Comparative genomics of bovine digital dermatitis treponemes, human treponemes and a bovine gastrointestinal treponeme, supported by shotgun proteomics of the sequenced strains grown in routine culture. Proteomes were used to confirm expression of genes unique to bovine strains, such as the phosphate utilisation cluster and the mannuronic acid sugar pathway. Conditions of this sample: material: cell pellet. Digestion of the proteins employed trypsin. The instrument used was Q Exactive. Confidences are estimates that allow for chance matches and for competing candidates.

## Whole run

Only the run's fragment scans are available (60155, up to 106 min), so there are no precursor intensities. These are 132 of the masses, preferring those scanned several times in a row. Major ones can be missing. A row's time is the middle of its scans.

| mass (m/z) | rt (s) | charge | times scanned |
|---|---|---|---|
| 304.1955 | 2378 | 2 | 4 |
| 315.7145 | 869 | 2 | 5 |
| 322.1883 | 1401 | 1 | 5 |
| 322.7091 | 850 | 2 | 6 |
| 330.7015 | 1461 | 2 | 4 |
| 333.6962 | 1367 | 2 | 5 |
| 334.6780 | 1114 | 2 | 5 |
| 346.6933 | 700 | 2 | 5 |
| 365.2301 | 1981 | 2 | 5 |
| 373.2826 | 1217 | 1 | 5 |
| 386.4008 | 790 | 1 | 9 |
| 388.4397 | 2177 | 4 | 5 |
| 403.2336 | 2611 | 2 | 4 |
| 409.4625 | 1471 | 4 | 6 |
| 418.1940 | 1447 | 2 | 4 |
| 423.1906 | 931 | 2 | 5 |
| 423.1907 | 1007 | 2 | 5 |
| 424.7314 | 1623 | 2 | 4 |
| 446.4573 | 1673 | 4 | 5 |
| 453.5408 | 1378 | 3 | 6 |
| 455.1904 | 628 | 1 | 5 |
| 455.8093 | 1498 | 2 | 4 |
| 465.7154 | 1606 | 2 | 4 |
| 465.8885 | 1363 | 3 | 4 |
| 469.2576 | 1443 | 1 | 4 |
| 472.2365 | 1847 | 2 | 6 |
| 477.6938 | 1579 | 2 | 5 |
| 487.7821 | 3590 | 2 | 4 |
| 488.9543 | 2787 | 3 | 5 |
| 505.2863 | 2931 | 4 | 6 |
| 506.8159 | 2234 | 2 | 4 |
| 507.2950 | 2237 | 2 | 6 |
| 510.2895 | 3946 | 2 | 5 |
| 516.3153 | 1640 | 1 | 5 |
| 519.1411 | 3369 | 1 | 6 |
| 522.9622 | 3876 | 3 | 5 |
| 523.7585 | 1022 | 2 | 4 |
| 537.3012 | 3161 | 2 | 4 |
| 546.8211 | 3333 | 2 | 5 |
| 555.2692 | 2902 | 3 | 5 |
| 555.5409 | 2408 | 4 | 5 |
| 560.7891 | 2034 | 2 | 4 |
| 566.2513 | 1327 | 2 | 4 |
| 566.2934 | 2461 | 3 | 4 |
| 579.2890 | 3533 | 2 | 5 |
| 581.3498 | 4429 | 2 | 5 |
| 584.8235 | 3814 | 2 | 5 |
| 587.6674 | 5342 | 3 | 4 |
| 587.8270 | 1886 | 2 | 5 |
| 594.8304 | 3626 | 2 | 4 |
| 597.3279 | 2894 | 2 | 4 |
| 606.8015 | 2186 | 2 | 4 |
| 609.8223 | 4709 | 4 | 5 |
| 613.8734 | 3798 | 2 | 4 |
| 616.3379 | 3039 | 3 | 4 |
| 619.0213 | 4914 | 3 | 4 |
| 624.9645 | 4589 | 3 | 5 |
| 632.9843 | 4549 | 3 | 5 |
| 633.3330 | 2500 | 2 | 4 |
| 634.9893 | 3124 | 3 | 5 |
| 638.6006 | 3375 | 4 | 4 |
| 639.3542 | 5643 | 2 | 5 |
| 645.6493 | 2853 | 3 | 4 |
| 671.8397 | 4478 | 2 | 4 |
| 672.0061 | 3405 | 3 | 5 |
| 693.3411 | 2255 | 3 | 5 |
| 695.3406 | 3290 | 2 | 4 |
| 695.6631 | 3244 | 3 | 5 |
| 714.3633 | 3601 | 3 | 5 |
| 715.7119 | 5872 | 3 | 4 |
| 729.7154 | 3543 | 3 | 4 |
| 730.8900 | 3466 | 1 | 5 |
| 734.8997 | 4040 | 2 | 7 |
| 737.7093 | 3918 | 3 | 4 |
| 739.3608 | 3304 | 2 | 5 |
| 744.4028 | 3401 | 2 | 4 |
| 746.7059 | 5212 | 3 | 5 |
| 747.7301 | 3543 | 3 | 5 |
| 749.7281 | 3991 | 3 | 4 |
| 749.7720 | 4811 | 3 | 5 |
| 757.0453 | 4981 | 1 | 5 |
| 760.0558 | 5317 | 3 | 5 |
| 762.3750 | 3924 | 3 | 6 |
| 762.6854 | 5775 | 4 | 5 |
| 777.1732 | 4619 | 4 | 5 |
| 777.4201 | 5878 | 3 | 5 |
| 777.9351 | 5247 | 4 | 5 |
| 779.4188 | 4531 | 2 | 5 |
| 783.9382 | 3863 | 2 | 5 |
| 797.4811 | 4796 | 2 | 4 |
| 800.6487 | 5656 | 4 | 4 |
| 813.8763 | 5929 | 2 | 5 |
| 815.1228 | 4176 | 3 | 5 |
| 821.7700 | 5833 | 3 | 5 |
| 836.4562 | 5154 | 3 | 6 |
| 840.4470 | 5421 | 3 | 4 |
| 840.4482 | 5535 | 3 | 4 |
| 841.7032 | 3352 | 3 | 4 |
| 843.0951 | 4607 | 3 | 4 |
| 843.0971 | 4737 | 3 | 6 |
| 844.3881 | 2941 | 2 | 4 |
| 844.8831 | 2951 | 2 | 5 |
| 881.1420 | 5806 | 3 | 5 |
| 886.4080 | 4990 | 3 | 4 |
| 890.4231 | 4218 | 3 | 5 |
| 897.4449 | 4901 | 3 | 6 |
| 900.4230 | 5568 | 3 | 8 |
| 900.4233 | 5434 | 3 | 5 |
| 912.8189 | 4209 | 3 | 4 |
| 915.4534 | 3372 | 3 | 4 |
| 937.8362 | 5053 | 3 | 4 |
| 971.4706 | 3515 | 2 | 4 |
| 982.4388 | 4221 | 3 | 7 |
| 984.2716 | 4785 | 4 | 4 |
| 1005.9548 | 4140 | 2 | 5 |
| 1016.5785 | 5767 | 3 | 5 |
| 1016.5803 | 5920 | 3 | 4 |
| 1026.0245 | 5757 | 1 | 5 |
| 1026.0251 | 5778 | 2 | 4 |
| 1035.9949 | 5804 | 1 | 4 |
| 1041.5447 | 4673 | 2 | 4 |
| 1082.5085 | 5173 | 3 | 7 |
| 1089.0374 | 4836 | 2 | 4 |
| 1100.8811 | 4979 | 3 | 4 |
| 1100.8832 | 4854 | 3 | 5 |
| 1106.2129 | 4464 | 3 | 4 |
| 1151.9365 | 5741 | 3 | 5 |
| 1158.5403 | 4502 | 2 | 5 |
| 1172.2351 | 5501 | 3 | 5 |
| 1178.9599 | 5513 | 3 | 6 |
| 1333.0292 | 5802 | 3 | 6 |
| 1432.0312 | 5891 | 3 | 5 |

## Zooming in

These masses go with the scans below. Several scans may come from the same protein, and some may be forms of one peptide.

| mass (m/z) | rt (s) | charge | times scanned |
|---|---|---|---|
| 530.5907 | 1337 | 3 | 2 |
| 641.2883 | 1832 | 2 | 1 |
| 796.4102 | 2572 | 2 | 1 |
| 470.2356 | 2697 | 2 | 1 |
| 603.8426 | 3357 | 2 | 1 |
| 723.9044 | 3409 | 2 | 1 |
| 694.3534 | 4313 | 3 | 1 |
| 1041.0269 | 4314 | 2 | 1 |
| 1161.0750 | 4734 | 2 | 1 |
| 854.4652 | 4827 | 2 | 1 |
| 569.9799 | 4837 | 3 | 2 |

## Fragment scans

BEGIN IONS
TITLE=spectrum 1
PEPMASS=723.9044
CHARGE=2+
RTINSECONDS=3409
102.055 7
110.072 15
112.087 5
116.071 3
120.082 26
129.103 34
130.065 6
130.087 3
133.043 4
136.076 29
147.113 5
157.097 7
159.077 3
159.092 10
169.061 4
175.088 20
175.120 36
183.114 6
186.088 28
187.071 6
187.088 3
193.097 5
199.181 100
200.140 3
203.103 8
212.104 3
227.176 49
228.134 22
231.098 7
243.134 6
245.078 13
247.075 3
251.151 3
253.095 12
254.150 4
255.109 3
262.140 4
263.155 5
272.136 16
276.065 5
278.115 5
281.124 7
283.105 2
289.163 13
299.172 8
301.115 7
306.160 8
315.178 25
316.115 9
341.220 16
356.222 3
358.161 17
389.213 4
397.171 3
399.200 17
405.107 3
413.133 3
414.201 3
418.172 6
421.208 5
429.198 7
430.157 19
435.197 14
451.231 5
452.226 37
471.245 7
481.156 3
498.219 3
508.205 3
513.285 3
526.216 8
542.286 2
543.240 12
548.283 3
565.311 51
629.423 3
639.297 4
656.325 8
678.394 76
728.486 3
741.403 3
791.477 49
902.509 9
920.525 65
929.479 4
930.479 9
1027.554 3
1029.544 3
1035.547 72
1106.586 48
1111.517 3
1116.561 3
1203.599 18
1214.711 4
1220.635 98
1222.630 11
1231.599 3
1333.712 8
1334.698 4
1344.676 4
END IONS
What it could be:
1. ILNADEIIIYNR (0.99)
Protein: Pyrroline-5-carboxylate reductase (proC, A0A0B7GYF4, Treponema phagedenis)
Explained peaks: y1 (175.12) | y2 (289.16) | y3 (452.23) | y4 (565.31) | y5 (678.39) | y6 (791.48) | y7 (920.53) | y8 (1035.55) | y9 (1106.59) | y10 (1220.64) | y11 (1333.71) | b2 (227.18) | b3 (341.22) | b6 (656.33) | y2-NH3 (272.14) | y3-NH3 (435.20) | y4-NH3 (548.28) | y7-H2O (902.51) | y10-NH3 (1203.60) | b6-NH3 (639.30) | a2 (199.18) | AD-CO internal (159.08) | NA internal (186.09) | AD internal (187.07) | LN-CO internal (200.14) | LN internal (228.13) | EI internal (243.13) | DE internal (245.08) | YN internal (278.12) | LNA internal (299.17) | NAD internal (301.12) | ADE internal (316.12) | EII internal (356.22) | DEI internal (358.16) | LNAD internal (414.20) | ADEI internal (429.20) | NADE internal (430.16) | DEII internal (471.25) | imm(E) (102.06) | imm(R-NH3) (112.09) | imm(Y) (136.08)

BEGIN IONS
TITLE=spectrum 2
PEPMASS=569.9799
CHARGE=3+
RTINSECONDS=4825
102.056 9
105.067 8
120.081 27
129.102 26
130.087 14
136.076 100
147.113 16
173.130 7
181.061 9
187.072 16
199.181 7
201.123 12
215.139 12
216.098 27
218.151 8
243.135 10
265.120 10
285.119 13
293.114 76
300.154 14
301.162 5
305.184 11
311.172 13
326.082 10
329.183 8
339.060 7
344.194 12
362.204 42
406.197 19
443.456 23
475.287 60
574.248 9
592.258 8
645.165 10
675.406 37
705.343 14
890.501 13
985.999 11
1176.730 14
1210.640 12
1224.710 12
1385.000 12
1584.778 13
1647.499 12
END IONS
What it could be:
1. EGIYEIISQSILGSAK (0.99)
Protein: Pyrroline-5-carboxylate reductase (proC, A0A0B7GYF4, Treponema phagedenis)
Explained peaks: y1 (147.11) | y2 (218.15) | y3 (305.18) | y4 (362.20) | y5 (475.29) | y7 (675.41) | y9 (890.50) | b2 (187.07) | b3 (300.15) | b5 (592.26) | b6 (705.34) | y1-H2O (129.10) | y1-NH3 (130.09) | y2-NH3 (201.12) | y4-H2O (344.19) | b5-H2O (574.25) | a1 (102.06) | EI-CO internal (215.14) | SQ internal (216.10) | EI internal (243.14) | YE-CO internal (265.12) | YE internal (293.11) | ISQ-H2O internal (311.17) | ISQ internal (329.18) | IYE internal (406.20) | imm(Y) (136.08)

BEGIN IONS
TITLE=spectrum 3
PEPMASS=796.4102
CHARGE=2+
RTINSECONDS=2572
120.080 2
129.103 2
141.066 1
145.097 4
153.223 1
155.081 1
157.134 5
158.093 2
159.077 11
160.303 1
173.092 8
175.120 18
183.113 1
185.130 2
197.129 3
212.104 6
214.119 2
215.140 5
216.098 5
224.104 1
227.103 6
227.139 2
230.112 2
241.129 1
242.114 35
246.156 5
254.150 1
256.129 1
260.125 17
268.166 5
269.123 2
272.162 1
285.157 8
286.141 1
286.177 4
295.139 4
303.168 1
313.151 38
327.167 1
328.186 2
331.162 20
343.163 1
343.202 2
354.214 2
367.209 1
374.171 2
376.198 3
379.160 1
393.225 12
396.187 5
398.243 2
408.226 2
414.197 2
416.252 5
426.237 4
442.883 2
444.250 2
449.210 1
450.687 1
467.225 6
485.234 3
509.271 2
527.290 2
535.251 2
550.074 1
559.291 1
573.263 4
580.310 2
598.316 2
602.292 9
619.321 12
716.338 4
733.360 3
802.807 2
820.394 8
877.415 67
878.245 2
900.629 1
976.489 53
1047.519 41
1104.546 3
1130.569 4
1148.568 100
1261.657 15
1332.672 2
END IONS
What it could be:
1. TGTAITAVGSNPEFAR (0.50)
2. TGTALTAVGSNPEFAR (0.50)
Mass alone cannot separate the I and L versions.
Protein: ABC transporter permease (FUT82_04215, A0A0B7GTR7, Treponema phagedenis)
Explained peaks (best match): y1 (175.12) | y2 (246.16) | y3 (393.23) | y5 (619.32) | y6 (733.36) | y7 (820.39) | y8 (877.42) | y9 (976.49) | y10 (1047.52) | y11 (1148.57) | y12 (1261.66) | b2 (159.08) | b3 (260.13) | b4 (331.16) | b5 (444.25) | y1-NH3 (158.09) | y3-NH3 (376.20) | y5-NH3 (602.29) | y6-NH3 (716.34) | y11-H2O (1130.57) | b2-H2O (141.07) | b3-H2O (242.11) | b4-H2O (313.15) | b5-H2O (426.24) | b6-H2O (527.29) | b7-H2O (598.32) | a4 (303.17) | a5 (416.25) | TA-CO internal (145.10) | TA-H2O internal (155.08) | AI-CO internal (157.13) | TA internal (173.09) | AI internal (185.13) | IT-H2O internal (197.13) | NP internal (212.10) | IT internal (215.14) | PE internal (227.10) | GTA internal (230.11) | TAV-H2O internal (254.15) | TAI-H2O internal (268.17) | TAV internal (272.16) | TAI internal (286.18) | PEF internal (374.17) | imm(F) (120.08)

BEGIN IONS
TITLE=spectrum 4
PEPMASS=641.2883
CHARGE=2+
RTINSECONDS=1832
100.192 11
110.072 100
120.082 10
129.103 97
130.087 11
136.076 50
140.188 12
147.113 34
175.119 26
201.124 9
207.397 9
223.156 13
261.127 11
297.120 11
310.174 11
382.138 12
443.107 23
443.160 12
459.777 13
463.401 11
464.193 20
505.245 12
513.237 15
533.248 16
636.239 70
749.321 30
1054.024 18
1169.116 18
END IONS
What it could be:
1. (-17.03)-QQGVHIGDC(+57.02)ER (0.99)
Protein: Pyrroline-5-carboxylate reductase (proC, A0A0B7GYF4, Treponema phagedenis)
Explained peaks: y1 (175.12) | y3 (464.19) | y5 (636.24) | y6 (749.32) | b3 (297.12) | b5 (533.25) | imm(H) (110.07)

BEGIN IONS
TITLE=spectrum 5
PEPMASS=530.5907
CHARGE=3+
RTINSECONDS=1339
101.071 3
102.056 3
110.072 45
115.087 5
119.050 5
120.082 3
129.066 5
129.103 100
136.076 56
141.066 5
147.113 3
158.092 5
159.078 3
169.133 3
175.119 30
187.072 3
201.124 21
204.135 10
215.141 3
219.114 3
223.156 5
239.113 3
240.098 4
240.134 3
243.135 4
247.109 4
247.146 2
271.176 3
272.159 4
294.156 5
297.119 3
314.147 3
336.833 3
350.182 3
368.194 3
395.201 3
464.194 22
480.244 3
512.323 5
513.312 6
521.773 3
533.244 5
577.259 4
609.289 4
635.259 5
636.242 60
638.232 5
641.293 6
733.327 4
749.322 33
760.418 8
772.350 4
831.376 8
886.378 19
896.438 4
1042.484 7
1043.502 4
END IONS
Compared with scan 4, this peptide measures about 308.19 Da heavier. The peaks in common include that scan's y1, y3, y5 and y6.
What it could be:
1. YKQQGVHIGDC(+57.02)ER (0.80)
2. something else (0.20)
Protein: Pyrroline-5-carboxylate reductase (proC, A0A0B7GYF4, Treponema phagedenis), if the peptide is right
Explained peaks: y1 (175.12) | y3 (464.19) | y5 (636.24) | y6 (749.32) | y7 (886.38) | y9 (1042.48) | y1-NH3 (158.09) | y10-NH3^2+ (577.26) | y11-NH3^2+ (641.29) | b5-H2O^2+ (294.16) | QQG internal (314.15) | imm(Q) (101.07) | imm(E) (102.06) | imm(H) (110.07) | imm(Y) (136.08)

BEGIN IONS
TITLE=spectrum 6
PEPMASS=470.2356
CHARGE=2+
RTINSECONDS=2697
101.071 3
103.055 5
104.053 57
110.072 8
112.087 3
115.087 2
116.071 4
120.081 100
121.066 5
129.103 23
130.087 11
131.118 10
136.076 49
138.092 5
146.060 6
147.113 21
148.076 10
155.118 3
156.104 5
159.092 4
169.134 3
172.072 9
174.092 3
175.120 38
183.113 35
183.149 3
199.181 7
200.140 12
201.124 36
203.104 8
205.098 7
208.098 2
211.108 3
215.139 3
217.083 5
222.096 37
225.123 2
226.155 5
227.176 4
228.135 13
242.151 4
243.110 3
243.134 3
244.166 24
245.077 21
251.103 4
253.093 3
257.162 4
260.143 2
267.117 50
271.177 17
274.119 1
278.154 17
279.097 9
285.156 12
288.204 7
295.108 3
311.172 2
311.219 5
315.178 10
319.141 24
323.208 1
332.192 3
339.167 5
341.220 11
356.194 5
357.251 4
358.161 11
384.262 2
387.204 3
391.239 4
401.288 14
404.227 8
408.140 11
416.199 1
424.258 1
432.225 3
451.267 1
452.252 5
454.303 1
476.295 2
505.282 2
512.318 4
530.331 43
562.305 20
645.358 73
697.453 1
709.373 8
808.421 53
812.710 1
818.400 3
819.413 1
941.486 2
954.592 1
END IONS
What it could be:
1. MYDELLR (0.99)
Protein: HD domain-containing protein (TPHV1_40198, A0A0B7H0C9, Treponema phagedenis)
Explained peaks: y1 (175.12) | y2 (288.20) | y3 (401.29) | y4 (530.33) | y5 (645.36) | y6 (808.42) | y2-NH3 (271.18) | y3-NH3 (384.26) | y4-H2O (512.32) | a2 (267.12) | DEL internal (358.16) | YDE internal (408.14) | imm(M) (104.05) | imm(R-NH3) (112.09) | imm(Y) (136.08)

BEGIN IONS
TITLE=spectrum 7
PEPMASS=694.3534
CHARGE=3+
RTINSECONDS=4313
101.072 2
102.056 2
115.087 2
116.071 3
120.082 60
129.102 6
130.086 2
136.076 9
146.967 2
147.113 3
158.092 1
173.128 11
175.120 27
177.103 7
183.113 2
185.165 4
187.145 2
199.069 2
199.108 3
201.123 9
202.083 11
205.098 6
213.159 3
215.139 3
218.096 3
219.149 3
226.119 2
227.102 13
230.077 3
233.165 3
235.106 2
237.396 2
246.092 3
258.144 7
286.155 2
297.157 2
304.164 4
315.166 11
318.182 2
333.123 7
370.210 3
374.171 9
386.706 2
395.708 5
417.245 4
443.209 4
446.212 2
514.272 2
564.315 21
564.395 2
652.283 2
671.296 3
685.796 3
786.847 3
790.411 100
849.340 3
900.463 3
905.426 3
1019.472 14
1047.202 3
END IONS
What it could be:
1. ISNMISLGFVNDPEFIER (0.99)
Protein: HD domain-containing protein (TPHV1_40198, A0A0B7H0C9, Treponema phagedenis)
Explained peaks: y1 (175.12) | y2 (304.16) | y3 (417.25) | y4 (564.32) | y6 (790.41) | y6^2+ (395.71) | y7 (905.43) | y8 (1019.47) | b2 (201.12) | b3 (315.17) | b4 (446.21) | y1-NH3 (158.09) | y2-H2O (286.16) | y6-H2O^2+ (386.71) | b2-H2O (183.11) | b3-H2O (297.16) | a2 (173.13) | GF-CO internal (177.10) | PE-CO internal (199.11) | SN internal (202.08) | GF internal (205.10) | NM-CO internal (218.10) | PE internal (227.10) | ND internal (230.08) | NM internal (246.09) | SLG internal (258.14) | LGF internal (318.18) | SNM internal (333.12) | PEF internal (374.17) | imm(E) (102.06) | imm(F) (120.08)

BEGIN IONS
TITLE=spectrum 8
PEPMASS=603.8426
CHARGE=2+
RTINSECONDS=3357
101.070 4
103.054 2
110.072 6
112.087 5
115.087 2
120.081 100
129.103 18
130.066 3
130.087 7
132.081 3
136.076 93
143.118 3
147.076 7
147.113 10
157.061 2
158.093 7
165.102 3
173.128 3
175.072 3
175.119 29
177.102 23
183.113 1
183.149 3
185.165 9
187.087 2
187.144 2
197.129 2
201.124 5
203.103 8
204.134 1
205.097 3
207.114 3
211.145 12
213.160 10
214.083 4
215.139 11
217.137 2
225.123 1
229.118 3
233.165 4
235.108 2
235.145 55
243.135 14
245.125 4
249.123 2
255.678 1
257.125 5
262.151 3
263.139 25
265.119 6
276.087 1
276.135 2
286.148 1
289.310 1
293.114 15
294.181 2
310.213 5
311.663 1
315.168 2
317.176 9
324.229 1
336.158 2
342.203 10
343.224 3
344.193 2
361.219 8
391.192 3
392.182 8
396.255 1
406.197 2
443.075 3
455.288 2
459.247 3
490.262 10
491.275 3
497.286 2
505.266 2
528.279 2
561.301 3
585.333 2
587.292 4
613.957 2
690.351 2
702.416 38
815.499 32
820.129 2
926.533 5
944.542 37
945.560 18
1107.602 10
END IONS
What it could be:
1. VYELVLEVSR (0.99)
Protein: HD domain-containing protein (TPHV1_40198, A0A0B7H0C9, Treponema phagedenis)
Explained peaks: y1 (175.12) | y2 (262.15) | y3 (361.22) | y4 (490.26) | y6 (702.42) | y7 (815.50) | y8 (944.54) | y9 (1107.60) | b2 (263.14) | b3 (392.18) | b4 (505.27) | y1-NH3 (158.09) | y3-NH3 (344.19) | y5-H2O (585.33) | y8-H2O (926.53) | a2 (235.15) | LV-CO internal (185.17) | EV-CO internal (201.12) | LV internal (213.16) | EL-CO internal (215.14) | EL-H2O internal (225.12) | EV internal (229.12) | EL internal (243.14) | YE-CO internal (265.12) | YE internal (293.11) | ELV internal (342.20) | YEL internal (406.20) | ELVL internal (455.29) | imm(R-NH3) (112.09) | imm(Y) (136.08)

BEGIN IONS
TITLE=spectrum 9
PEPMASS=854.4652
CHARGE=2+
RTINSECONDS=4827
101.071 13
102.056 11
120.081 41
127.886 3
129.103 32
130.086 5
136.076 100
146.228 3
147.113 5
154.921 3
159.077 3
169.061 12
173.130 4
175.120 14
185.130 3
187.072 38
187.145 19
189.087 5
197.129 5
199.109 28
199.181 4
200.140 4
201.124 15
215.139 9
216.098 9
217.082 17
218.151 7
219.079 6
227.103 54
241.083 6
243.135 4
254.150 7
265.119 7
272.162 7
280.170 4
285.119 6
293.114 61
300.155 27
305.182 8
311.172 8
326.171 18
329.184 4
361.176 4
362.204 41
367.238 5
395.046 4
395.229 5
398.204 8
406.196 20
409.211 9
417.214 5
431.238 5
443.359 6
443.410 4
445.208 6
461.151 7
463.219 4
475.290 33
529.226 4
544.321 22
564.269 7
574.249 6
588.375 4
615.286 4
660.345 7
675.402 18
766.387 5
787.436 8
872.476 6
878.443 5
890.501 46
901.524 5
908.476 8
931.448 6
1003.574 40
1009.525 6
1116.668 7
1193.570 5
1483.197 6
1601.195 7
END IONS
The same neutral mass as scan 2, at another charge and at about the same time. Shared peaks include that scan's b3, y1, y2, y3, y4, y5, y7 and y9.
What it could be:
1. EGIYEIISQSILGSAK (0.99)
Protein: Pyrroline-5-carboxylate reductase (proC, A0A0B7GYF4, Treponema phagedenis)
Explained peaks: y1 (147.11) | y2 (218.15) | y3 (305.18) | y4 (362.20) | y5 (475.29) | y6 (588.38) | y7 (675.40) | y9 (890.50) | y10 (1003.57) | y11 (1116.67) | b2 (187.07) | b3 (300.16) | b4 (463.22) | y1-H2O (129.10) | y1-NH3 (130.09) | y2-H2O (200.14) | y2-NH3 (201.12) | y9-H2O (872.48) | b2-H2O (169.06) | b4-H2O (445.21) | b5-H2O (574.25) | a1 (102.06) | a2 (159.08) | a3 (272.16) | EI-CO internal (215.14) | SQ internal (216.10) | EI internal (243.14) | YE-CO internal (265.12) | YE internal (293.11) | ISQ-H2O internal (311.17) | ISQ internal (329.18) | IYE internal (406.20) | imm(Q) (101.07) | imm(Y) (136.08)

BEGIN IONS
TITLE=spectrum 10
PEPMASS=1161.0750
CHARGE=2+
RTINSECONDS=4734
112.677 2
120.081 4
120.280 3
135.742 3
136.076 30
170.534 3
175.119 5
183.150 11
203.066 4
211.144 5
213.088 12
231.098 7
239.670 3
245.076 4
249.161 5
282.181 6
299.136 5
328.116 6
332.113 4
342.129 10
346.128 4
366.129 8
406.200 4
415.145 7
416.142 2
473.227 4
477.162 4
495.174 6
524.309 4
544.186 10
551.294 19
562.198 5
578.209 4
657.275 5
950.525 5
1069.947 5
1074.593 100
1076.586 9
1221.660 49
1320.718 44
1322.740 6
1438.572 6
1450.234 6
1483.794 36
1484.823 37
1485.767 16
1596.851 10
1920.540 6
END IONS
What it could be:
1. YSDETEIYVFPIALEVNYR (0.99)
Protein: HD domain-containing protein (TPHV1_40198, A0A0B7H0C9, Treponema phagedenis)
Explained peaks: y1 (175.12) | y4 (551.29) | y9 (1074.59) | y10 (1221.66) | y11 (1320.72) | y12 (1483.79) | b3 (366.13) | b4 (495.17) | b4-H2O (477.16) | b5-H2O (578.21) | PI-CO internal (183.15) | SD internal (203.07) | PI internal (211.14) | ET-H2O internal (213.09) | ET internal (231.10) | DE internal (245.08) | PIA internal (282.18) | EIY internal (406.20) | ETEI internal (473.23) | PIALE internal (524.31) | imm(F) (120.08) | imm(Y) (136.08)

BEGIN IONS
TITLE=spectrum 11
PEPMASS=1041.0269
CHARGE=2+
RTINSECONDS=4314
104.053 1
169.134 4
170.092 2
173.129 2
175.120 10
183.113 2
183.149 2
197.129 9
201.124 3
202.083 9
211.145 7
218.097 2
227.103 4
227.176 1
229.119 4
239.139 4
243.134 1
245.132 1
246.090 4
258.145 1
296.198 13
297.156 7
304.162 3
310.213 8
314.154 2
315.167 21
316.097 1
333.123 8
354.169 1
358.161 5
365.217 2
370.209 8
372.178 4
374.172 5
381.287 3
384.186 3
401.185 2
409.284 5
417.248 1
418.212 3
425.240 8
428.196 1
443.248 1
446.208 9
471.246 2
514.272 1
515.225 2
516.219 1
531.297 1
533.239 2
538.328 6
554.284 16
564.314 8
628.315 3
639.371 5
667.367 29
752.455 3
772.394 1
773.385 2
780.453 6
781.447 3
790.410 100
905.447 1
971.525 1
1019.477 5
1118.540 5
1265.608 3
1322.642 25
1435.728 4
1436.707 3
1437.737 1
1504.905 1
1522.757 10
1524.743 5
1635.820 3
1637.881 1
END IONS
Same neutral mass as scan 7, in a different charge state and at about the same time. Shared peaks include that scan's b3, b4, y1, y2, y3, y4, y6 and y8.
What it could be:
1. ISNMISLGFVNDPEFIER (0.99)
Protein: HD domain-containing protein (TPHV1_40198, A0A0B7H0C9, Treponema phagedenis)
Explained peaks: y1 (175.12) | y2 (304.16) | y3 (417.25) | y4 (564.31) | y6 (790.41) | y7 (905.45) | y8 (1019.48) | y9 (1118.54) | y10 (1265.61) | y11 (1322.64) | y12 (1435.73) | y13 (1522.76) | b2 (201.12) | b3 (315.17) | b4 (446.21) | y6-H2O (772.39) | y6-NH3 (773.39) | b2-H2O (183.11) | b3-H2O (297.16) | b4-H2O (428.20) | b6-H2O (628.32) | a2 (173.13) | a4 (418.21) | SN internal (202.08) | NM-CO internal (218.10) | PE internal (227.10) | IE internal (243.13) | MI internal (245.13) | NM internal (246.09) | SLG internal (258.15) | SNM internal (333.12) | PEF internal (374.17) | imm(M) (104.05)

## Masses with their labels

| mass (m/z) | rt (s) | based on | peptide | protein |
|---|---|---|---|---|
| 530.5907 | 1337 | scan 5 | YKQQGVHIGDC(+57.02)ER (uncertain) | proC, if the peptide is right |
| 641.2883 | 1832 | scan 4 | (-17.03)-QQGVHIGDC(+57.02)ER | proC |
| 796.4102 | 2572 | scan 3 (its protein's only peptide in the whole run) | TGTAITAVGSNPEFAR (I or L uncertain) | ABC transporter permease (A0A0B7GTR7) (rests on one peptide) |
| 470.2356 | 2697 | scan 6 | MYDELLR | HD domain-containing protein (A0A0B7H0C9) |
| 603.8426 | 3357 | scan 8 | VYELVLEVSR | HD domain-containing protein (A0A0B7H0C9) |
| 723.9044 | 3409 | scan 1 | ILNADEIIIYNR | proC |
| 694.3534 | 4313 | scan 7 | ISNMISLGFVNDPEFIER | HD domain-containing protein (A0A0B7H0C9) |
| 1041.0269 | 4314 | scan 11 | ISNMISLGFVNDPEFIER | HD domain-containing protein (A0A0B7H0C9) |
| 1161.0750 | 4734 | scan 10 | YSDETEIYVFPIALEVNYR | HD domain-containing protein (A0A0B7H0C9) |
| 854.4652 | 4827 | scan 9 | EGIYEIISQSILGSAK | proC |
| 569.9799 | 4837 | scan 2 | EGIYEIISQSILGSAK | proC |

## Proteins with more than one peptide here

- Scans 1, 2, 4 and 9: 3 peptides of Pyrroline-5-carboxylate reductase (proC, A0A0B7GYF4, Treponema phagedenis). These scans cover residues 25-36, 46-56 and 196-211 of its 314 residues. Scan 5 may belong here too.
- Scans 6, 7, 8, 10 and 11: 4 peptides of HD domain-containing protein (TPHV1_40198, A0A0B7H0C9, Treponema phagedenis). These scans cover residues 87-96 and 126-169 of its 191 residues.